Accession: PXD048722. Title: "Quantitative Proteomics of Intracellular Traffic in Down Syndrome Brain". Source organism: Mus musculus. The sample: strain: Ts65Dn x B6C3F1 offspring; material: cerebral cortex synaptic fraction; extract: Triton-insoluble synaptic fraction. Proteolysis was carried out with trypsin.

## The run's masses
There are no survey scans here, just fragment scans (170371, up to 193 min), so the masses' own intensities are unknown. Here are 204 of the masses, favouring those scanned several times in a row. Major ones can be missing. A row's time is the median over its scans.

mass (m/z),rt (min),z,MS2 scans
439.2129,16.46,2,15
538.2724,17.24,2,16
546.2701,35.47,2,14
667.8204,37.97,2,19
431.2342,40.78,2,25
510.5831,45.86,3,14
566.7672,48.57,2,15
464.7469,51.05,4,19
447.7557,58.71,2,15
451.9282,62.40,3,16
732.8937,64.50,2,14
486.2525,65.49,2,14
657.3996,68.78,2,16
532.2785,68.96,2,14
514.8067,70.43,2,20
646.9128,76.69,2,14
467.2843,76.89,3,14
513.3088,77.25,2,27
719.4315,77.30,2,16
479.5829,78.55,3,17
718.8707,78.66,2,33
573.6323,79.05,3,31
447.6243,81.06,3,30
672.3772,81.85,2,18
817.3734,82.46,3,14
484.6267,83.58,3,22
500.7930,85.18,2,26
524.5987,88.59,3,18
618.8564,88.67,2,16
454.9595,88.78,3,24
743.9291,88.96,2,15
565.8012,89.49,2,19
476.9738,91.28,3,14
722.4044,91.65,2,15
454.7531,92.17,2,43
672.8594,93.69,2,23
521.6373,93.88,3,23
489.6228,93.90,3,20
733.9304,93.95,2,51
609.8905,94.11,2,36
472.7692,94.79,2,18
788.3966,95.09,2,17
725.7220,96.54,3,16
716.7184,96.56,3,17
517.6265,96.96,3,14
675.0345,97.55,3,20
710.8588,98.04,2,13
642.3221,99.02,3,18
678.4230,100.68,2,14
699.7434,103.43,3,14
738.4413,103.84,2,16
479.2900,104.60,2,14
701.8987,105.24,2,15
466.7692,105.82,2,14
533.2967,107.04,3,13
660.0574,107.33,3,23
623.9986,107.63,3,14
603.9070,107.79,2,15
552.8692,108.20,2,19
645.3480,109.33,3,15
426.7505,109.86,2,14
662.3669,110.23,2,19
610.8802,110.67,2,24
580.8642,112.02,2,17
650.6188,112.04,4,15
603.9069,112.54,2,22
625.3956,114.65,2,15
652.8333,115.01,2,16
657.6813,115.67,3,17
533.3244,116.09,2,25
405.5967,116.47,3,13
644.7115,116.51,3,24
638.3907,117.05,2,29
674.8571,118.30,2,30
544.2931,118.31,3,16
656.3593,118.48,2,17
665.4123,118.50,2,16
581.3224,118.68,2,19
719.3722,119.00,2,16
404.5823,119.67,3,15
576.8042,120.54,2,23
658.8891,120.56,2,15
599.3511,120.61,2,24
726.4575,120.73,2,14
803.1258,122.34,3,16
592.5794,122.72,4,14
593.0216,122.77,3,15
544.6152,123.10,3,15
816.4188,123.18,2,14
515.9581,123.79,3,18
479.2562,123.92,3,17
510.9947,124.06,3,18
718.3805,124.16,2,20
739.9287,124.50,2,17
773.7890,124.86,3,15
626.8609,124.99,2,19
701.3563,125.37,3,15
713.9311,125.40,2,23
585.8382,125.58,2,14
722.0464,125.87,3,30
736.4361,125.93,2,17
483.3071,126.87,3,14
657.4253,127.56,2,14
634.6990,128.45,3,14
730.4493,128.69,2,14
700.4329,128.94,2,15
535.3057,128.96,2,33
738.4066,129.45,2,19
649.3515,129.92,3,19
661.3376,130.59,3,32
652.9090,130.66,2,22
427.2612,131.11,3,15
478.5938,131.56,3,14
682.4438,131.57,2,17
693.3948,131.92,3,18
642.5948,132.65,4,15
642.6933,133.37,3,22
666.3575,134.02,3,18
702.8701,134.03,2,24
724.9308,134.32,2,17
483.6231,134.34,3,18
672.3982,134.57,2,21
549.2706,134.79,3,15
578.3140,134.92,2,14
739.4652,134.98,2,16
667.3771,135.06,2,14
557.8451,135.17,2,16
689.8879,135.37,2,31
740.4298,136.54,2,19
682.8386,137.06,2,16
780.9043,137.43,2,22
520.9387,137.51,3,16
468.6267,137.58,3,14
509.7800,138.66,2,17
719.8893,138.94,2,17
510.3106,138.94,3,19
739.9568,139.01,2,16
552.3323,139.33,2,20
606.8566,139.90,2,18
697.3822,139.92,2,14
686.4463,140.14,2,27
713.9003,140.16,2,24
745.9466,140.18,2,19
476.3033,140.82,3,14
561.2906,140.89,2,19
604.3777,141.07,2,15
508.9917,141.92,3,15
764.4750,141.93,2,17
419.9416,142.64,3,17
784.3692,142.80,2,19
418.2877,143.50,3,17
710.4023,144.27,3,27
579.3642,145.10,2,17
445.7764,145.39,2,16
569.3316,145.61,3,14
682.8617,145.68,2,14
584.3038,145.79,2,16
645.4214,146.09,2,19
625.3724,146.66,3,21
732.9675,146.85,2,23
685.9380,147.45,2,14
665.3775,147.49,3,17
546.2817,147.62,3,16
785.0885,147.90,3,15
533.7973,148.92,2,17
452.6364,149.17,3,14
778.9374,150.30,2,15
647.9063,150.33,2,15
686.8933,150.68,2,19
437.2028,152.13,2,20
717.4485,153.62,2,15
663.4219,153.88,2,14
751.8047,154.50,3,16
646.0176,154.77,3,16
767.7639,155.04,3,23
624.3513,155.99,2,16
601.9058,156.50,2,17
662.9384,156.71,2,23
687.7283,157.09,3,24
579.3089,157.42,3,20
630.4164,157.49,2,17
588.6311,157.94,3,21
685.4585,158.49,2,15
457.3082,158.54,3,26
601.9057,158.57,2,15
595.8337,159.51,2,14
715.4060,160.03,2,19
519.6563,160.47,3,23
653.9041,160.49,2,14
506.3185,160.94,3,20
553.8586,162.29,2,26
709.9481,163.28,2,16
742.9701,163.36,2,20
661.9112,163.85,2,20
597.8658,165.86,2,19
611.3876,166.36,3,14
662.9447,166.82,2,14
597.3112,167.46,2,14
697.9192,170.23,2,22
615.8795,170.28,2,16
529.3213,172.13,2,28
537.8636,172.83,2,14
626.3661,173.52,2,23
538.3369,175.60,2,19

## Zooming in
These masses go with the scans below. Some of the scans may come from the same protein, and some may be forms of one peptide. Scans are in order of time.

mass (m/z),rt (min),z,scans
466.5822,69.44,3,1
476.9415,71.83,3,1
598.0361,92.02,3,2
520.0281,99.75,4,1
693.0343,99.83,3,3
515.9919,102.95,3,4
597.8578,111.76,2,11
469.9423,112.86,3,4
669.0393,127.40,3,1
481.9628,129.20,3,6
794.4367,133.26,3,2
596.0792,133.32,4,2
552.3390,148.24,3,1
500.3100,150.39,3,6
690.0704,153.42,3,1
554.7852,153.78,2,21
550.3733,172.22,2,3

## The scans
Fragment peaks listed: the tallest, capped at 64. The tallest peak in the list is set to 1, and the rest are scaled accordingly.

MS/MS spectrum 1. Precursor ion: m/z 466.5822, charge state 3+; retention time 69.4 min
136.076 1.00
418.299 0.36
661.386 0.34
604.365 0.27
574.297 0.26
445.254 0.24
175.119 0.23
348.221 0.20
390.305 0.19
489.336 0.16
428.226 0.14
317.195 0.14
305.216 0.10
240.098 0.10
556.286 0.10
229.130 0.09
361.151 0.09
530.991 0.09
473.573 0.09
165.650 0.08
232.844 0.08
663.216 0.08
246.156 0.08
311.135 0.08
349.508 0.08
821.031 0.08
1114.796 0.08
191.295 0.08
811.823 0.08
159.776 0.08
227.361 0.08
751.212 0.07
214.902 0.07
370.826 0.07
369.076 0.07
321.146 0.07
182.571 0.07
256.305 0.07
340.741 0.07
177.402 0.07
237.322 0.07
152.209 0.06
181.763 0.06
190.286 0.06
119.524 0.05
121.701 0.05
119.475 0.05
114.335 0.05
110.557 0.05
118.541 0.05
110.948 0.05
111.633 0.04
Candidate: [TMTpro]-IADGYEQAAR (99%)
Source protein: T-complex protein 1 subunit epsilon (Cct5, P80316)
Identified fragments:
136.076 1.00 = Y immonium
418.299 0.36 = b1
661.386 0.34 = b4
604.365 0.27 = b3
574.297 0.26 = y5
445.254 0.24 = y4
175.119 0.23 = y1
348.221 0.20 = none
390.305 0.19 = a1
489.336 0.16 = b2
428.226 0.14 = y4-17
317.195 0.14 = y3
305.216 0.10 = intact tag
240.098 0.10 = none
556.286 0.10 = y5-18
229.130 0.09 = y2-17
361.151 0.09 = none
530.991 0.09 = none
473.573 0.09 = none
165.650 0.08 = none
232.844 0.08 = none
663.216 0.08 = none
246.156 0.08 = y2
311.135 0.08 = none
349.508 0.08 = none
821.031 0.08 = none
1114.796 0.08 = none
191.295 0.08 = none
811.823 0.08 = none
159.776 0.08 = none
227.361 0.08 = none
751.212 0.07 = none
214.902 0.07 = none
370.826 0.07 = none
369.076 0.07 = none
321.146 0.07 = none
182.571 0.07 = none
256.305 0.07 = none
340.741 0.07 = none
177.402 0.07 = none
237.322 0.07 = none
152.209 0.06 = none
181.763 0.06 = none
190.286 0.06 = none
119.524 0.05 = none
121.701 0.05 = none
119.475 0.05 = none
114.335 0.05 = none
110.557 0.05 = none
118.541 0.05 = none
110.948 0.05 = none
111.633 0.04 = none

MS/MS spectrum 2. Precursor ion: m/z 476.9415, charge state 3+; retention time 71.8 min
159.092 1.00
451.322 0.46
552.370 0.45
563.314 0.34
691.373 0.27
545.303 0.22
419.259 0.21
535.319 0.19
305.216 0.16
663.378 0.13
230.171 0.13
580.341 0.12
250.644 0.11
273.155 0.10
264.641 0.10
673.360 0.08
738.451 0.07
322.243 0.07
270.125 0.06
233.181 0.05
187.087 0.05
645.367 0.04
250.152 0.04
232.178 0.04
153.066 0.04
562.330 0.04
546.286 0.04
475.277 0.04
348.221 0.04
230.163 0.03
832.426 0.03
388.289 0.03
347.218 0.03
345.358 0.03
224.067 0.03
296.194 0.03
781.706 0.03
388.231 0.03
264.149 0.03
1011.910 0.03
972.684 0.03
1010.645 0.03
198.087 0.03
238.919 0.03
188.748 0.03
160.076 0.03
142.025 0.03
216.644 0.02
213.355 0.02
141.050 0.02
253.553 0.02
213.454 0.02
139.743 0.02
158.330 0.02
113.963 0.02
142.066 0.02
Candidate: [TMTpro]-NGSQWTK[TMTpro] (95%)
Source protein: Actin-related protein 2/3 complex subunit 1A (Arpc1a, Q9R0Q6)
Identified fragments:
159.092 1.00 = W immonium
451.322 0.46 = y1
552.370 0.45 = y2
563.314 0.34 = b3
691.373 0.27 = b4
545.303 0.22 = b3-18
419.259 0.21 = b1
535.319 0.19 = a3
305.216 0.16 = intact tag
663.378 0.13 = a4
230.171 0.13 = none
580.341 0.12 = none
250.644 0.11 = none
273.155 0.10 = none
264.641 0.10 = none
673.360 0.08 = b4-18
738.451 0.07 = y3
322.243 0.07 = none
270.125 0.06 = none
233.181 0.05 = none
187.087 0.05 = none
645.367 0.04 = none
250.152 0.04 = none
232.178 0.04 = none
153.066 0.04 = none
562.330 0.04 = none
546.286 0.04 = b3-17
475.277 0.04 = none
348.221 0.04 = none
230.163 0.03 = none
832.426 0.03 = none
388.289 0.03 = none
347.218 0.03 = none
345.358 0.03 = none
224.067 0.03 = none
296.194 0.03 = none
781.706 0.03 = none
388.231 0.03 = none
264.149 0.03 = none
1011.910 0.03 = none
972.684 0.03 = none
1010.645 0.03 = none
198.087 0.03 = none
238.919 0.03 = none
188.748 0.03 = none
160.076 0.03 = none
142.025 0.03 = none
216.644 0.02 = none
213.355 0.02 = none
141.050 0.02 = none
253.553 0.02 = none
213.454 0.02 = none
139.743 0.02 = none
158.330 0.02 = none
113.963 0.02 = none
142.066 0.02 = none

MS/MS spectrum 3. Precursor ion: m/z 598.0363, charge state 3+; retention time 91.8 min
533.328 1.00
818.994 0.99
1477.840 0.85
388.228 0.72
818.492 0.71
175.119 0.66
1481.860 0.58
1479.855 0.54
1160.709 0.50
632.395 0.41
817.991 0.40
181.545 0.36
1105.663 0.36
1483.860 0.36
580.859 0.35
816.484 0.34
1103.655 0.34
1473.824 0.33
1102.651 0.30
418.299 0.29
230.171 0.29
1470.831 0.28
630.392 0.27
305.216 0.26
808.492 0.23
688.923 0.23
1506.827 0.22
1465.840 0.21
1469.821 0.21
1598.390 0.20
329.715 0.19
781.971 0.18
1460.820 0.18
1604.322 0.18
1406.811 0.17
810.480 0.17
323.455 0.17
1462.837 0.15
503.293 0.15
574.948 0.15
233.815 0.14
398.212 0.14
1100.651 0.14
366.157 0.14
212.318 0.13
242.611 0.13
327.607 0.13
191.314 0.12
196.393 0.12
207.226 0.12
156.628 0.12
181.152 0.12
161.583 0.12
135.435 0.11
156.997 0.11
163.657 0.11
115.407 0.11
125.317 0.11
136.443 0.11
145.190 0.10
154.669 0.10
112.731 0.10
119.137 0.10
Candidate: [TMTpro]-LDVPK[TMTpro]QSIQR (99%)
Source protein: Actin-related protein 2/3 complex subunit 1A (Arpc1a, Q9R0Q6)
Identified fragments:
533.328 1.00 = b2
818.994 0.99 = none
1477.840 0.85 = none
388.228 0.72 = none
818.492 0.71 = none
175.119 0.66 = y1
1481.860 0.58 = none
1479.855 0.54 = none
1160.709 0.50 = y7
632.395 0.41 = b3
817.991 0.40 = none
181.545 0.36 = none
1105.663 0.36 = none
1483.860 0.36 = none
580.859 0.35 = y7^2+
816.484 0.34 = none
1103.655 0.34 = none
1473.824 0.33 = none
1102.651 0.30 = none
418.299 0.29 = b1
230.171 0.29 = none
1470.831 0.28 = none
630.392 0.27 = y8^2+
305.216 0.26 = intact tag
808.492 0.23 = none
688.923 0.23 = b7^2+
1506.827 0.22 = none
1465.840 0.21 = none
1469.821 0.21 = none
1598.390 0.20 = none
329.715 0.19 = none
781.971 0.18 = none
1460.820 0.18 = none
1604.322 0.18 = none
1406.811 0.17 = none
810.480 0.17 = none
323.455 0.17 = none
1462.837 0.15 = none
503.293 0.15 = y4
574.948 0.15 = none
233.815 0.14 = none
398.212 0.14 = none
1100.651 0.14 = none
366.157 0.14 = none
212.318 0.13 = none
242.611 0.13 = none
327.607 0.13 = none
191.314 0.12 = none
196.393 0.12 = none
207.226 0.12 = none
156.628 0.12 = none
181.152 0.12 = none
161.583 0.12 = none
135.435 0.11 = none
156.997 0.11 = none
163.657 0.11 = none
115.407 0.11 = none
125.317 0.11 = none
136.443 0.11 = none
145.190 0.10 = none
154.669 0.10 = none
112.731 0.10 = none
119.137 0.10 = none

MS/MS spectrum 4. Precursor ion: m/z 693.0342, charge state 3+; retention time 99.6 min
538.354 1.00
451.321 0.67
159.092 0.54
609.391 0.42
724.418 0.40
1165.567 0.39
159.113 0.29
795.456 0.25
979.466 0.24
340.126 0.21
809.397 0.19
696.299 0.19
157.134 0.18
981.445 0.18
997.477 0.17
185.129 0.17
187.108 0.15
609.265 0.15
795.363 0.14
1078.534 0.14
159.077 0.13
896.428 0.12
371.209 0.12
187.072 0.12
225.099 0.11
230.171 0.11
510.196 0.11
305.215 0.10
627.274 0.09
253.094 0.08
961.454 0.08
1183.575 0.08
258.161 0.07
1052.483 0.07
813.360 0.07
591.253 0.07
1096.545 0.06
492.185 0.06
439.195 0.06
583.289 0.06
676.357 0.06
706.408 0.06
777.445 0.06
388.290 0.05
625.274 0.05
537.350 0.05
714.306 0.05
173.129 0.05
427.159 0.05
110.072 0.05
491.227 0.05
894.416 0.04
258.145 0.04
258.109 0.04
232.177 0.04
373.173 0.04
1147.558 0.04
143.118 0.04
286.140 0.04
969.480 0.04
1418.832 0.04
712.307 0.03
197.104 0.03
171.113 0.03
Candidate: LAWVSHDSTVSVADASK[TMTpro] (99%)
Source protein: Actin-related protein 2/3 complex subunit 1A (Arpc1a, Q9R0Q6)
Identified fragments:
538.354 1.00 = y2
451.321 0.67 = y1
159.092 0.54 = W immonium
609.391 0.42 = y3
724.418 0.40 = y4
1165.567 0.39 = b11-18
159.113 0.29 = int(VS-28)
795.456 0.25 = y5
979.466 0.24 = b9-18
340.126 0.21 = int(SHD)
809.397 0.19 = b7
696.299 0.19 = none
157.134 0.18 = a2
981.445 0.18 = none
997.477 0.17 = b9
185.129 0.17 = b2
187.108 0.15 = int(VS)
609.265 0.15 = none
795.363 0.14 = none
1078.534 0.14 = b10-18
159.077 0.13 = int(AS)
896.428 0.12 = b8
371.209 0.12 = b3
187.072 0.12 = int(AD)
225.099 0.11 = int(SH)
230.171 0.11 = none
510.196 0.11 = none
305.215 0.10 = intact tag
627.274 0.09 = none
253.094 0.08 = int(HD)
961.454 0.08 = none
1183.575 0.08 = b11
258.161 0.07 = none
1052.483 0.07 = none
813.360 0.07 = none
591.253 0.07 = none
1096.545 0.06 = b10
492.185 0.06 = none
439.195 0.06 = int(VSHD)
583.289 0.06 = b11-18^2+
676.357 0.06 = b6-18
706.408 0.06 = y4-18
777.445 0.06 = y5-18
388.290 0.05 = none
625.274 0.05 = none
537.350 0.05 = none
714.306 0.05 = none
173.129 0.05 = none
427.159 0.05 = int(SHDS)
110.072 0.05 = H immonium
491.227 0.05 = none
894.416 0.04 = none
258.145 0.04 = int(SVA)
258.109 0.04 = int(ADA)
232.177 0.04 = none
373.173 0.04 = int(SVAD)
1147.558 0.04 = none
143.118 0.04 = int(VA-28)
286.140 0.04 = int(VAD)
969.480 0.04 = a9
1418.832 0.04 = none
712.307 0.03 = none
197.104 0.03 = int(SH-28)
171.113 0.03 = int(VA)

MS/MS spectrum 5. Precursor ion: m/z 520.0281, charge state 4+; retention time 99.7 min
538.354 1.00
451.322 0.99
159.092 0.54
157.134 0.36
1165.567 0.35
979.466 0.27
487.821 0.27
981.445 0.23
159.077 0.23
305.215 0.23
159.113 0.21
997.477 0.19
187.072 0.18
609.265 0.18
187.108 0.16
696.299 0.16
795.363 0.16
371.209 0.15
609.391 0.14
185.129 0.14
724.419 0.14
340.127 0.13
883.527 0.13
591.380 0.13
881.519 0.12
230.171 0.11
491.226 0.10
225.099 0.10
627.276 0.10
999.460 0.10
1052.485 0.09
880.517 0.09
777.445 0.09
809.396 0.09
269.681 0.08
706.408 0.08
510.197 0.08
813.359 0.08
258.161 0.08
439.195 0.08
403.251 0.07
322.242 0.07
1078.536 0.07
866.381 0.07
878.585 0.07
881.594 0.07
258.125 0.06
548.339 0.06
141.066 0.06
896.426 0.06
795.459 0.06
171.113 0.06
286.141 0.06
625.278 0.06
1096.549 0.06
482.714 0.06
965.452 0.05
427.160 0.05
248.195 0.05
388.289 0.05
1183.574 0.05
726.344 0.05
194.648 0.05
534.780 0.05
The same neutral mass as scan 4, at another charge and at about the same time. Recurring here: that scan's b9, b10, b11, y1, y2, y3, y4 and y5.
Candidate: LAWVSHDSTVSVADASK[TMTpro] (99%)
Source protein: Actin-related protein 2/3 complex subunit 1A (Arpc1a, Q9R0Q6)
Identified fragments:
538.354 1.00 = y2
451.322 0.99 = y1
159.092 0.54 = W immonium
157.134 0.36 = a2
1165.567 0.35 = b11-18
979.466 0.27 = b9-18
487.821 0.27 = none
981.445 0.23 = none
159.077 0.23 = int(AS)
305.215 0.23 = intact tag
159.113 0.21 = int(VS-28)
997.477 0.19 = b9
187.072 0.18 = int(AD)
609.265 0.18 = none
187.108 0.16 = int(VS)
696.299 0.16 = none
795.363 0.16 = none
371.209 0.15 = b3
609.391 0.14 = y3
185.129 0.14 = b2
724.419 0.14 = y4
340.127 0.13 = int(SHD)
883.527 0.13 = none
591.380 0.13 = y3-18
881.519 0.12 = none
230.171 0.11 = none
491.226 0.10 = none
225.099 0.10 = int(SH)
627.276 0.10 = none
999.460 0.10 = none
1052.485 0.09 = none
880.517 0.09 = none
777.445 0.09 = y5-18
809.396 0.09 = b7
269.681 0.08 = y2^2+
706.408 0.08 = y4-18
510.197 0.08 = none
813.359 0.08 = none
258.161 0.08 = none
439.195 0.08 = int(VSHD)
403.251 0.07 = none
322.242 0.07 = none
1078.536 0.07 = b10-18
866.381 0.07 = none
878.585 0.07 = none
881.594 0.07 = none
258.125 0.06 = int(AW)
548.339 0.06 = none
141.066 0.06 = int(AS-18)
896.426 0.06 = b8
795.459 0.06 = y5
171.113 0.06 = int(VA)
286.141 0.06 = int(VAD)
625.278 0.06 = none
1096.549 0.06 = b10
482.714 0.06 = none
965.452 0.05 = none
427.160 0.05 = int(SHDS)
248.195 0.05 = none
388.289 0.05 = none
1183.574 0.05 = b11
726.344 0.05 = none
194.648 0.05 = none
534.780 0.05 = none

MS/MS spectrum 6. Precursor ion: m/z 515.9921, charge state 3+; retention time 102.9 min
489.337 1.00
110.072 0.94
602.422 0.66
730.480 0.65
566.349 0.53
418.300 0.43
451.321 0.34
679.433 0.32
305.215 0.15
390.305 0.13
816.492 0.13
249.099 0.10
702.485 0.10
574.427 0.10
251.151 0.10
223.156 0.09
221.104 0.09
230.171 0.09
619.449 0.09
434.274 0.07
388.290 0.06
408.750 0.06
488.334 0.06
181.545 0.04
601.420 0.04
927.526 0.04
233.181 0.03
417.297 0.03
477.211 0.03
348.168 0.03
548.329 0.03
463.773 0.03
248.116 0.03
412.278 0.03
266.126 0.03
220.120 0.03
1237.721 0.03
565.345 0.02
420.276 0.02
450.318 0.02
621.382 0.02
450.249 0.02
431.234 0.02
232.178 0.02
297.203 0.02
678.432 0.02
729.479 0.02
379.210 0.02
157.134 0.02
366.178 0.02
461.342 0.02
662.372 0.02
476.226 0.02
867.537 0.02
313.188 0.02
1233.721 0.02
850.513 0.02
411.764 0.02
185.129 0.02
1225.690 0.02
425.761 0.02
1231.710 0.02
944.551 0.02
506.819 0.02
Candidate: [TMTpro]-IAIQHLDK[TMTpro] (99%)
Source protein: T-complex protein 1 subunit epsilon (Cct5, P80316)
Identified fragments:
489.337 1.00 = b2
110.072 0.94 = H immonium
602.422 0.66 = b3
730.480 0.65 = b4
566.349 0.53 = y2
418.300 0.43 = b1
451.321 0.34 = y1
679.433 0.32 = y3
305.215 0.15 = intact tag
390.305 0.13 = a1
816.492 0.13 = y4
249.099 0.10 = none
702.485 0.10 = a4
574.427 0.10 = a3
251.151 0.10 = int(HL)
223.156 0.09 = int(HL-28)
221.104 0.09 = none
230.171 0.09 = none
619.449 0.09 = none
434.274 0.07 = b5^2+
388.290 0.06 = none
408.750 0.06 = y4^2+
488.334 0.06 = none
181.545 0.04 = none
601.420 0.04 = none
927.526 0.04 = y5-17
233.181 0.03 = none
417.297 0.03 = none
477.211 0.03 = none
348.168 0.03 = none
548.329 0.03 = b7^2+
463.773 0.03 = y5-18^2+
248.116 0.03 = none
412.278 0.03 = none
266.126 0.03 = int(QH)
220.120 0.03 = none
1237.721 0.03 = none
565.345 0.02 = none
420.276 0.02 = none
450.318 0.02 = none
621.382 0.02 = none
450.249 0.02 = int(AIQH)
431.234 0.02 = none
232.178 0.02 = none
297.203 0.02 = none
678.432 0.02 = none
729.479 0.02 = none
379.210 0.02 = int(IQH)
157.134 0.02 = int(AI-28)
366.178 0.02 = int(HLD)
461.342 0.02 = a2
662.372 0.02 = none
476.226 0.02 = none
867.537 0.02 = b5
313.188 0.02 = int(AIQ)
1233.721 0.02 = none
850.513 0.02 = b5-17
411.764 0.02 = none
185.129 0.02 = int(AI)
1225.690 0.02 = none
425.761 0.02 = b5-17^2+
1231.710 0.02 = none
944.551 0.02 = y5
506.819 0.02 = none

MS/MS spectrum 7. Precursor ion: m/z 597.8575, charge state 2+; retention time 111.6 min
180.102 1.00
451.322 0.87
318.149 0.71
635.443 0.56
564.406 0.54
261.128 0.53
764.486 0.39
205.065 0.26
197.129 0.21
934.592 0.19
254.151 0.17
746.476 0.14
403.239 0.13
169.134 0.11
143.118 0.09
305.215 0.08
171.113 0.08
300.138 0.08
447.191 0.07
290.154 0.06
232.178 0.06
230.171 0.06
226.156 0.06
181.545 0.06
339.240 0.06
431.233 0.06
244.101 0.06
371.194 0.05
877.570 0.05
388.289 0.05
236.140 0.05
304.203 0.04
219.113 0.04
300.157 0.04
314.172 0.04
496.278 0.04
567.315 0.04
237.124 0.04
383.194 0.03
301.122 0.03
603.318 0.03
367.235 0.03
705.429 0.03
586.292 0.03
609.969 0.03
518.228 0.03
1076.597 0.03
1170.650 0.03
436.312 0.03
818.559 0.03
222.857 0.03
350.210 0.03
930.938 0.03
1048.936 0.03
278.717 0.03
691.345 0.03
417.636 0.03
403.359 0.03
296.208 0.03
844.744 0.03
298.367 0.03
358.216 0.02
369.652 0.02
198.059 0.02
Candidate: LM[Oxidation]GLEALK[TMTpro] (99%)
Source protein: T-complex protein 1 subunit epsilon (Cct5, P80316)
Identified fragments:
180.102 1.00 = none
451.322 0.87 = y1
318.149 0.71 = b3
635.443 0.56 = y3
564.406 0.54 = y2
261.128 0.53 = b2
764.486 0.39 = y4
205.065 0.26 = int(M[Oxidation]G)
197.129 0.21 = b2-64
934.592 0.19 = y6
254.151 0.17 = b3-64
746.476 0.14 = y4-18
403.239 0.13 = a4
169.134 0.11 = none
143.118 0.09 = int(GL-28)
305.215 0.08 = intact tag
171.113 0.08 = int(GL)
300.138 0.08 = b3-18
447.191 0.07 = int(M[Oxidation]GLE)
290.154 0.06 = a3
232.178 0.06 = none
230.171 0.06 = none
226.156 0.06 = none
181.545 0.06 = none
339.240 0.06 = none
431.233 0.06 = b4
244.101 0.06 = none
371.194 0.05 = int(GLEA)
877.570 0.05 = y5
388.289 0.05 = none
236.140 0.05 = none
304.203 0.04 = none
219.113 0.04 = none
300.157 0.04 = int(GLE)
314.172 0.04 = int(LEA)
496.278 0.04 = b5-64
567.315 0.04 = b6-64
237.124 0.04 = none
383.194 0.03 = none
301.122 0.03 = none
603.318 0.03 = none
367.235 0.03 = b4-64
705.429 0.03 = none
586.292 0.03 = none
609.969 0.03 = none
518.228 0.03 = none
1076.597 0.03 = none
1170.650 0.03 = none
436.312 0.03 = none
818.559 0.03 = none
222.857 0.03 = none
350.210 0.03 = none
930.938 0.03 = none
1048.936 0.03 = none
278.717 0.03 = none
691.345 0.03 = none
417.636 0.03 = none
403.359 0.03 = none
296.208 0.03 = none
844.744 0.03 = none
298.367 0.03 = none
358.216 0.02 = none
369.652 0.02 = none
198.059 0.02 = none

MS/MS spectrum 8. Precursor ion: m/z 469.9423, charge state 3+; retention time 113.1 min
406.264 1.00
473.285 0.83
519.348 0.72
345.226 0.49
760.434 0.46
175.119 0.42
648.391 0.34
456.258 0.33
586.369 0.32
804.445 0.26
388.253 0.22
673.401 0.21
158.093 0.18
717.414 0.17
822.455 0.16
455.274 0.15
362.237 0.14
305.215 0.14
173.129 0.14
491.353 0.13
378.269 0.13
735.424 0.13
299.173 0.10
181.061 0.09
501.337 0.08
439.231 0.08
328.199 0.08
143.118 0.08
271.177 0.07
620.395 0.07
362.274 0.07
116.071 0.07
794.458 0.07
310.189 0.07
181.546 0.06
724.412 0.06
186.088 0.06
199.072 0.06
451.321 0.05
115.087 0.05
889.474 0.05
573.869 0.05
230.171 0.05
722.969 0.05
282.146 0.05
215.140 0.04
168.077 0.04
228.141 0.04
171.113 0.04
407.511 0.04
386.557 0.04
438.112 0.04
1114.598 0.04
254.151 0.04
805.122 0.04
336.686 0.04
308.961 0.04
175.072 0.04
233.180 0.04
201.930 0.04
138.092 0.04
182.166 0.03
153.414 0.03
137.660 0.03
Candidate: [TMTpro]-TLESSIQGLR (99%)
Source protein: Actin-related protein 2/3 complex subunit 1A (Arpc1a, Q9R0Q6)
Identified fragments:
406.264 1.00 = b1
473.285 0.83 = y4
519.348 0.72 = b2
345.226 0.49 = y3
760.434 0.46 = y7
175.119 0.42 = y1
648.391 0.34 = b3
456.258 0.33 = y4-17
586.369 0.32 = y5
804.445 0.26 = b5-18
388.253 0.22 = none
673.401 0.21 = y6
158.093 0.18 = y1-17
717.414 0.17 = b4-18
822.455 0.16 = b5
455.274 0.15 = y4-18
362.237 0.14 = none
305.215 0.14 = intact tag
173.129 0.14 = none
491.353 0.13 = a2
378.269 0.13 = a1
735.424 0.13 = b4
299.173 0.10 = int(IQG)
181.061 0.09 = none
501.337 0.08 = b2-18
439.231 0.08 = none
328.199 0.08 = y3-17
143.118 0.08 = int(GL-28)
271.177 0.07 = y2-17
620.395 0.07 = a3
362.274 0.07 = none
116.071 0.07 = none
794.458 0.07 = a5
310.189 0.07 = none
181.546 0.06 = none
724.412 0.06 = none
186.088 0.06 = int(QG)
199.072 0.06 = none
451.321 0.05 = none
115.087 0.05 = none
889.474 0.05 = y8
573.869 0.05 = none
230.171 0.05 = none
722.969 0.05 = none
282.146 0.05 = none
215.140 0.04 = none
168.077 0.04 = none
228.141 0.04 = none
171.113 0.04 = int(GL)
407.511 0.04 = none
386.557 0.04 = none
438.112 0.04 = none
1114.598 0.04 = none
254.151 0.04 = y7^3+
805.122 0.04 = none
336.686 0.04 = none
308.961 0.04 = none
175.072 0.04 = int(SS)
233.180 0.04 = none
201.930 0.04 = none
138.092 0.04 = none
182.166 0.03 = none
153.414 0.03 = none
137.660 0.03 = none

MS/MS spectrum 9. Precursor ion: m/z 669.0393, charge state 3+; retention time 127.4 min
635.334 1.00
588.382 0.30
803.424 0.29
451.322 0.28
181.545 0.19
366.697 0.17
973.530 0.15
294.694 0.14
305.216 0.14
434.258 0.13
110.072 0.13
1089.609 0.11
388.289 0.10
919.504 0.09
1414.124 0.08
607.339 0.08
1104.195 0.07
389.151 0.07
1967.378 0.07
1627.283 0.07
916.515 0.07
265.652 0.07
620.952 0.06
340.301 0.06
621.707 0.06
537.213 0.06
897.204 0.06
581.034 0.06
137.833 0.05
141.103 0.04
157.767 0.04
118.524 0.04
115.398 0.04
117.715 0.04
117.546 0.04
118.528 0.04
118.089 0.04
Candidate: [TMTpro]-ESNPALGIDCLHK[TMTpro] (99%)
Source protein: T-complex protein 1 subunit epsilon (Cct5, P80316)
Identified fragments:
635.334 1.00 = b3
588.382 0.30 = y2
803.424 0.29 = b5
451.322 0.28 = y1
181.545 0.19 = none
366.697 0.17 = none
973.530 0.15 = b7
294.694 0.14 = y2^2+
305.216 0.14 = intact tag
434.258 0.13 = b1
110.072 0.13 = H immonium
1089.609 0.11 = y7
388.289 0.10 = none
919.504 0.09 = y5
1414.124 0.08 = none
607.339 0.08 = a3
1104.195 0.07 = none
389.151 0.07 = int(GIDC)
1967.378 0.07 = none
1627.283 0.07 = none
916.515 0.07 = b6
265.652 0.07 = none
620.952 0.06 = none
340.301 0.06 = none
621.707 0.06 = none
537.213 0.06 = none
897.204 0.06 = none
581.034 0.06 = none
137.833 0.05 = none
141.103 0.04 = none
157.767 0.04 = none
118.524 0.04 = none
115.398 0.04 = none
117.715 0.04 = none
117.546 0.04 = none
118.528 0.04 = none
118.089 0.04 = none

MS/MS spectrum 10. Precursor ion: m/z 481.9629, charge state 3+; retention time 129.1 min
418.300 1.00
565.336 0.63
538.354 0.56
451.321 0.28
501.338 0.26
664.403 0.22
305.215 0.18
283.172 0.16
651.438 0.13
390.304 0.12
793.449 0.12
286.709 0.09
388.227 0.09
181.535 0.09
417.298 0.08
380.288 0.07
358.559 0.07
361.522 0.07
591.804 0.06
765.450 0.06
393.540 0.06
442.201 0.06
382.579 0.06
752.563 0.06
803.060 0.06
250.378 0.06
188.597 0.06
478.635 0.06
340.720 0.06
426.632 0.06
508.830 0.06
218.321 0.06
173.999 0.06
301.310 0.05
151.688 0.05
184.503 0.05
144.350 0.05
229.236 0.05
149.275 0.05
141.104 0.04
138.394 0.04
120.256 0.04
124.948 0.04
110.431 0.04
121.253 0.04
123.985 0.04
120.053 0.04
Candidate: [TMTpro]-LM[Oxidation]VELSK[TMTpro] (98%)
Source protein: T-complex protein 1 subunit epsilon (Cct5, P80316)
Identified fragments:
418.300 1.00 = b1
565.336 0.63 = b2
538.354 0.56 = y2
451.321 0.28 = y1
501.338 0.26 = b2-64
664.403 0.22 = b3
305.215 0.18 = intact tag
283.172 0.16 = none
651.438 0.13 = y3
390.304 0.12 = a1
793.449 0.12 = b4
286.709 0.09 = none
388.227 0.09 = none
181.535 0.09 = none
417.298 0.08 = none
380.288 0.07 = none
358.559 0.07 = none
361.522 0.07 = none
591.804 0.06 = none
765.450 0.06 = a4
393.540 0.06 = none
442.201 0.06 = none
382.579 0.06 = none
752.563 0.06 = none
803.060 0.06 = none
250.378 0.06 = none
188.597 0.06 = none
478.635 0.06 = none
340.720 0.06 = none
426.632 0.06 = none
508.830 0.06 = none
218.321 0.06 = none
173.999 0.06 = none
301.310 0.05 = none
151.688 0.05 = none
184.503 0.05 = none
144.350 0.05 = none
229.236 0.05 = none
149.275 0.05 = none
141.104 0.04 = none
138.394 0.04 = none
120.256 0.04 = none
124.948 0.04 = none
110.431 0.04 = none
121.253 0.04 = none
123.985 0.04 = none
120.053 0.04 = none

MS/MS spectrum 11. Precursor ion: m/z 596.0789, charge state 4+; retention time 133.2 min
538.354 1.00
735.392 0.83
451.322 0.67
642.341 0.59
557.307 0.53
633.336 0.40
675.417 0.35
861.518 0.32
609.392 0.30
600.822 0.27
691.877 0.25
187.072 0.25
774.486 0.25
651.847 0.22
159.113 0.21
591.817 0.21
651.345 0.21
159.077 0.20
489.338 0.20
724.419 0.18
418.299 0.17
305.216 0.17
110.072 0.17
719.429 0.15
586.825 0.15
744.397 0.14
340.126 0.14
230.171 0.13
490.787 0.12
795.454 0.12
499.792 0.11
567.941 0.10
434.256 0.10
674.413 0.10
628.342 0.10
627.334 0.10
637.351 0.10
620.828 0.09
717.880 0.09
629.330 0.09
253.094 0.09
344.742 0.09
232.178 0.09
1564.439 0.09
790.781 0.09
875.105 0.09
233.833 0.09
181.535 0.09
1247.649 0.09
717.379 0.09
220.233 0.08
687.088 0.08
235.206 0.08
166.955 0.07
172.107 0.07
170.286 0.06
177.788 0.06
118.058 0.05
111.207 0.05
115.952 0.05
Relative to scan 5, this peptide measures about 304.20 Da heavier. Shared peaks include that scan's y1, y2, y3, y4 and y5. Shifted by that mass: that scan's b2 to 489.338, b3 to 675.417.
Candidate: [TMTpro]-LAWVSHDSTVSVADASK[TMTpro] (99%)
Source protein: Actin-related protein 2/3 complex subunit 1A (Arpc1a, Q9R0Q6)
Identified fragments:
538.354 1.00 = y2
735.392 0.83 = b11-18^2+
451.322 0.67 = y1
642.341 0.59 = b9-18^2+
557.307 0.53 = b7^2+
633.336 0.40 = none
675.417 0.35 = b3
861.518 0.32 = b5
609.392 0.30 = y3
600.822 0.27 = b8^2+
691.877 0.25 = b10-18^2+
187.072 0.25 = int(AD)
774.486 0.25 = b4
651.847 0.22 = b9^2+ isotope
159.113 0.21 = none
591.817 0.21 = none
651.345 0.21 = b9^2+
159.077 0.20 = int(AS)
489.338 0.20 = b2
724.419 0.18 = y4
418.299 0.17 = b1
305.216 0.17 = intact tag
110.072 0.17 = H immonium
719.429 0.15 = none
586.825 0.15 = none
744.397 0.14 = b11^2+
340.126 0.14 = int(SHD)
230.171 0.13 = none
490.787 0.12 = b6-18^2+
795.454 0.12 = y5
499.792 0.11 = b6^2+
567.941 0.10 = none
434.256 0.10 = none
674.413 0.10 = none
628.342 0.10 = none
627.334 0.10 = none
637.351 0.10 = none
620.828 0.09 = none
717.880 0.09 = none
629.330 0.09 = none
253.094 0.09 = int(HD)
344.742 0.09 = none
232.178 0.09 = none
1564.439 0.09 = none
790.781 0.09 = none
875.105 0.09 = none
233.833 0.09 = none
181.535 0.09 = none
1247.649 0.09 = none
717.379 0.09 = none
220.233 0.08 = none
687.088 0.08 = none
235.206 0.08 = none
166.955 0.07 = none
172.107 0.07 = none
170.286 0.06 = none
177.788 0.06 = none
118.058 0.05 = none
111.207 0.05 = none
115.952 0.05 = none

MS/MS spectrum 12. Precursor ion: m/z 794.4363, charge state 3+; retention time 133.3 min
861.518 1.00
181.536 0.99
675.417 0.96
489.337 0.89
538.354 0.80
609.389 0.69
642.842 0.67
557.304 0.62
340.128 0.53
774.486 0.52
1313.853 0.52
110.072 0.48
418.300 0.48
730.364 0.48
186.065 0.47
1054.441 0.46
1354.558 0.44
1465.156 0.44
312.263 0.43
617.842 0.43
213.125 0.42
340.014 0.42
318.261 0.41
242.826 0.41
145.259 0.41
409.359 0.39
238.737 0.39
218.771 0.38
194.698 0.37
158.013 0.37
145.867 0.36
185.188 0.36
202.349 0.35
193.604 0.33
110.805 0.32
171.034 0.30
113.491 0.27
Same neutral mass as scan 11, in a different charge state and at about the same time. Recurring here: that scan's b1, b2, b3, b4, b5, b7^2+, y2 and y3.
Candidate: [TMTpro]-LAWVSHDSTVSVADASK[TMTpro] (99%)
Source protein: Actin-related protein 2/3 complex subunit 1A (Arpc1a, Q9R0Q6)
Identified fragments:
861.518 1.00 = b5
181.536 0.99 = none
675.417 0.96 = b3
489.337 0.89 = b2
538.354 0.80 = y2
609.389 0.69 = y3
642.842 0.67 = none
557.304 0.62 = b7^2+
340.128 0.53 = int(SHD)
774.486 0.52 = b4
1313.853 0.52 = none
110.072 0.48 = H immonium
418.300 0.48 = b1
730.364 0.48 = none
186.065 0.47 = none
1054.441 0.46 = none
1354.558 0.44 = none
1465.156 0.44 = none
312.263 0.43 = none
617.842 0.43 = none
213.125 0.42 = none
340.014 0.42 = none
318.261 0.41 = none
242.826 0.41 = none
145.259 0.41 = none
409.359 0.39 = none
238.737 0.39 = none
218.771 0.38 = none
194.698 0.37 = none
158.013 0.37 = none
145.867 0.36 = none
185.188 0.36 = none
202.349 0.35 = none
193.604 0.33 = none
110.805 0.32 = none
171.034 0.30 = none
113.491 0.27 = none

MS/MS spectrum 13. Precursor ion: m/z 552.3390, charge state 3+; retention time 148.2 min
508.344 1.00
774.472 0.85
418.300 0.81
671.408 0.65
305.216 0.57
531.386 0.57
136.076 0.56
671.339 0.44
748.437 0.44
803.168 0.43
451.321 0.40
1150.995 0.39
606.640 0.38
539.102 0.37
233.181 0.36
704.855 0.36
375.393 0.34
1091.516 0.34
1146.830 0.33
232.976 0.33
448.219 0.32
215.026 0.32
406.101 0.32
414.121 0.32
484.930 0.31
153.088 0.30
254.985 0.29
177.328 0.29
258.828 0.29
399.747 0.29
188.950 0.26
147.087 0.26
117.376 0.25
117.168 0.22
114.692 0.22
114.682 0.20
Candidate: [TMTpro]-ILQDPIYGK[TMTpro] (95%)
Source protein: Vacuolar protein sorting-associated protein 8 homolog (Vps8, Q0P5W1)
Identified fragments:
508.344 1.00 = y2
774.472 0.85 = b4
418.300 0.81 = b1
671.408 0.65 = y3
305.216 0.57 = intact tag
531.386 0.57 = b2
136.076 0.56 = Y immonium
671.339 0.44 = none
748.437 0.44 = none
803.168 0.43 = none
451.321 0.40 = y1
1150.995 0.39 = none
606.640 0.38 = none
539.102 0.37 = none
233.181 0.36 = none
704.855 0.36 = none
375.393 0.34 = none
1091.516 0.34 = none
1146.830 0.33 = none
232.976 0.33 = none
448.219 0.32 = none
215.026 0.32 = none
406.101 0.32 = none
414.121 0.32 = none
484.930 0.31 = none
153.088 0.30 = none
254.985 0.29 = none
177.328 0.29 = none
258.828 0.29 = none
399.747 0.29 = none
188.950 0.26 = none
147.087 0.26 = none
117.376 0.25 = none
117.168 0.22 = none
114.692 0.22 = none
114.682 0.20 = none

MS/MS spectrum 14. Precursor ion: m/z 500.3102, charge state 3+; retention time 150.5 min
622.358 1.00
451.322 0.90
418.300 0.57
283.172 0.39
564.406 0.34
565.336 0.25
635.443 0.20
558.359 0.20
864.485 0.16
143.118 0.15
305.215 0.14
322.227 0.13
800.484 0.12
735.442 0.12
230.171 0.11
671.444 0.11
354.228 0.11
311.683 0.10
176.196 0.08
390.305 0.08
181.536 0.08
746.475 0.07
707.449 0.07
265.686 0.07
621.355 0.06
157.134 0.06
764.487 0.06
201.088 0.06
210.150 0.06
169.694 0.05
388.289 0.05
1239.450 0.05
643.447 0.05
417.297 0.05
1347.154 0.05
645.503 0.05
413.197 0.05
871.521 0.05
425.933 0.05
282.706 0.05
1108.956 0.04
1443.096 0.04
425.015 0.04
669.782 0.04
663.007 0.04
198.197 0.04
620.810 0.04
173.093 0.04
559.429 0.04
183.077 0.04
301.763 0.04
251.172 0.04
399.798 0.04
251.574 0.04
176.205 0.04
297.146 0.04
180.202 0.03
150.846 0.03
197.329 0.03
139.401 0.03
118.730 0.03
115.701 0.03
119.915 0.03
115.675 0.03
Against scan 7, the neutral mass is about 304.21 Da heavier. The peaks in common include scan 7's y1, y2, y3 and y4. Shifted by that mass: that scan's b2 to 565.336, b3 to 622.358, b4 to 735.442.
Candidate: [TMTpro]-LM[Oxidation]GLEALK[TMTpro] (99%)
Source protein: T-complex protein 1 subunit epsilon (Cct5, P80316)
Identified fragments:
622.358 1.00 = b3
451.322 0.90 = y1
418.300 0.57 = b1
283.172 0.39 = none
564.406 0.34 = y2
565.336 0.25 = b2
635.443 0.20 = y3
558.359 0.20 = b3-64
864.485 0.16 = b5
143.118 0.15 = none
305.215 0.14 = intact tag
322.227 0.13 = none
800.484 0.12 = b5-64
735.442 0.12 = b4
230.171 0.11 = none
671.444 0.11 = b4-64
354.228 0.11 = none
311.683 0.10 = none
176.196 0.08 = none
390.305 0.08 = a1
181.536 0.08 = none
746.475 0.07 = y4-18
707.449 0.07 = a4
265.686 0.07 = none
621.355 0.06 = none
157.134 0.06 = none
764.487 0.06 = y4
201.088 0.06 = int(EA)
210.150 0.06 = none
169.694 0.05 = none
388.289 0.05 = none
1239.450 0.05 = none
643.447 0.05 = none
417.297 0.05 = none
1347.154 0.05 = none
645.503 0.05 = none
413.197 0.05 = none
871.521 0.05 = b6-64
425.933 0.05 = none
282.706 0.05 = y2^2+
1108.956 0.04 = none
1443.096 0.04 = none
425.015 0.04 = none
669.782 0.04 = none
663.007 0.04 = none
198.197 0.04 = none
620.810 0.04 = none
173.093 0.04 = int(EA-28)
559.429 0.04 = none
183.077 0.04 = int(EA-18)
301.763 0.04 = none
251.172 0.04 = none
399.798 0.04 = none
251.574 0.04 = none
176.205 0.04 = none
297.146 0.04 = none
180.202 0.03 = none
150.846 0.03 = none
197.329 0.03 = none
139.401 0.03 = none
118.730 0.03 = none
115.701 0.03 = none
119.915 0.03 = none
115.675 0.03 = none

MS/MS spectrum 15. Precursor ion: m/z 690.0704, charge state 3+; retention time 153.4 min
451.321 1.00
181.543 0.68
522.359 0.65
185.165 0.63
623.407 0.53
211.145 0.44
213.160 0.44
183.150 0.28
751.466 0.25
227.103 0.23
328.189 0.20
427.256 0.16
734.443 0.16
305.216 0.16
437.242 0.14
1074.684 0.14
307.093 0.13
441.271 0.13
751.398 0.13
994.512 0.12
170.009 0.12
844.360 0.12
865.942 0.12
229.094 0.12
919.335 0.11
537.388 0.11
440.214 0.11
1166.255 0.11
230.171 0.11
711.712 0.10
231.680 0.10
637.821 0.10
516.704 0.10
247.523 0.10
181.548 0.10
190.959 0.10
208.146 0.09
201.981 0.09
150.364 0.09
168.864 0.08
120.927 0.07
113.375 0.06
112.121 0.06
Candidate: VLVDINNPEPLIQTAK[TMTpro] (90%)
Source protein: T-complex protein 1 subunit epsilon (Cct5, P80316)
Identified fragments:
451.321 1.00 = y1
181.543 0.68 = none
522.359 0.65 = y2
185.165 0.63 = a2
623.407 0.53 = y3
211.145 0.44 = int(PL)
213.160 0.44 = b2
183.150 0.28 = int(PL-28)
751.466 0.25 = y4
227.103 0.23 = int(PE)
328.189 0.20 = int(LVD)
427.256 0.16 = b4
734.443 0.16 = y4-17
305.216 0.16 = intact tag
437.242 0.14 = int(PEPL)
1074.684 0.14 = y7
307.093 0.13 = none
441.271 0.13 = int(LVDI)
751.398 0.13 = b7-17
994.512 0.12 = none
170.009 0.12 = none
844.360 0.12 = none
865.942 0.12 = none
229.094 0.12 = int(NN)
919.335 0.11 = none
537.388 0.11 = none
440.214 0.11 = none
1166.255 0.11 = none
230.171 0.11 = none
711.712 0.10 = none
231.680 0.10 = none
637.821 0.10 = none
516.704 0.10 = none
247.523 0.10 = none
181.548 0.10 = none
190.959 0.10 = none
208.146 0.09 = none
201.981 0.09 = none
150.364 0.09 = none
168.864 0.08 = none
120.927 0.07 = none
113.375 0.06 = none
112.121 0.06 = none

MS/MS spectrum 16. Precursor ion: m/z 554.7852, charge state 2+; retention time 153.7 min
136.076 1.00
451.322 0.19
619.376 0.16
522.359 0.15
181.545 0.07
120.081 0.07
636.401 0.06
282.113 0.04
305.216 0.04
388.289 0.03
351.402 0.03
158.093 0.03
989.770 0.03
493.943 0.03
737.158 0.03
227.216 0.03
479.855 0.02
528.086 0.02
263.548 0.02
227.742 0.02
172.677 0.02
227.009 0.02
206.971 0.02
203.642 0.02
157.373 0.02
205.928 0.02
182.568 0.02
Candidate: unknown

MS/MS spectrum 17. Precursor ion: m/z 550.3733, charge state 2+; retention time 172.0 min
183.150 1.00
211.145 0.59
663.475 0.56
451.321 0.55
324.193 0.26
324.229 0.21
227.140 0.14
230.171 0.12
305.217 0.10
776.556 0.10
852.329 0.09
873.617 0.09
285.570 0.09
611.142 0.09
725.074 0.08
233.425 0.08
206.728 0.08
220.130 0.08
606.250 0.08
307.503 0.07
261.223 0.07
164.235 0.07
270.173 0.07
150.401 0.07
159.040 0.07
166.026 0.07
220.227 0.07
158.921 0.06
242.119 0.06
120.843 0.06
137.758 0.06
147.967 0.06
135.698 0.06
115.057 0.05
Candidate: [Acetyl]-ALPIIVK[TMTpro] (55%)
Source protein: Ubiquitin-like domain-containing CTD phosphatase 1 (Ublcp1, Q8BGR9), if the peptide is right
Identified fragments:
183.150 1.00 = none
211.145 0.59 = none
663.475 0.56 = y3
451.321 0.55 = y1
324.193 0.26 = b3
324.229 0.21 = int(LPI)
227.140 0.14 = b2
230.171 0.12 = none
305.217 0.10 = intact tag
776.556 0.10 = y4
852.329 0.09 = none
873.617 0.09 = y5
285.570 0.09 = none
611.142 0.09 = none
725.074 0.08 = none
233.425 0.08 = none
206.728 0.08 = none
220.130 0.08 = none
606.250 0.08 = none
307.503 0.07 = none
261.223 0.07 = none
164.235 0.07 = none
270.173 0.07 = none
150.401 0.07 = none
159.040 0.07 = none
166.026 0.07 = none
220.227 0.07 = none
158.921 0.06 = none
242.119 0.06 = none
120.843 0.06 = none
137.758 0.06 = none
147.967 0.06 = none
135.698 0.06 = none
115.057 0.05 = none

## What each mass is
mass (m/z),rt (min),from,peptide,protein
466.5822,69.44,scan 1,[TMTpro]-IADGYEQAAR,Cct5
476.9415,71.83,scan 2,[TMTpro]-NGSQWTK[TMTpro],Arpc1a
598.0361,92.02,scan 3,[TMTpro]-LDVPK[TMTpro]QSIQR,Arpc1a
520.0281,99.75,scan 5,LAWVSHDSTVSVADASK[TMTpro],Arpc1a
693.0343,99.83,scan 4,LAWVSHDSTVSVADASK[TMTpro],Arpc1a
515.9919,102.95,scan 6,[TMTpro]-IAIQHLDK[TMTpro],Cct5
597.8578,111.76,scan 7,LM[Oxidation]GLEALK[TMTpro],Cct5
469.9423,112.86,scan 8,[TMTpro]-TLESSIQGLR,Arpc1a
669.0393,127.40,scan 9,[TMTpro]-ESNPALGIDCLHK[TMTpro],Cct5
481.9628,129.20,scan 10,[TMTpro]-LM[Oxidation]VELSK[TMTpro],Cct5
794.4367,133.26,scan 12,[TMTpro]-LAWVSHDSTVSVADASK[TMTpro],Arpc1a
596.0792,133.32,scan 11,[TMTpro]-LAWVSHDSTVSVADASK[TMTpro],Arpc1a
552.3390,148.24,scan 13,[TMTpro]-ILQDPIYGK[TMTpro],Vps8
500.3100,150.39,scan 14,[TMTpro]-LM[Oxidation]GLEALK[TMTpro],Cct5
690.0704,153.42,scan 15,VLVDINNPEPLIQTAK[TMTpro],Cct5
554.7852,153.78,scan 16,unknown,-
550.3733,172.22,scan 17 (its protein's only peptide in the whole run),[Acetyl]-ALPIIVK[TMTpro] (uncertain),"Ublcp1, if the peptide is right (rests on one peptide)"

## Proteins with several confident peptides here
- Scans 1, 6, 7, 9, 10, 14 and 15: 6 peptides of T-complex protein 1 subunit epsilon (Cct5, P80316). These scans cover residues 28-35, 90-96, 133-150, 155-170 and 484-496 of its 541 residues.
- Scans 2, 3, 4, 5, 8, 11 and 12: 4 peptides of Actin-related protein 2/3 complex subunit 1A (Arpc1a, Q9R0Q6). These scans cover residues 38-44, 219-235, 286-295 and 359-368 of its 370 residues.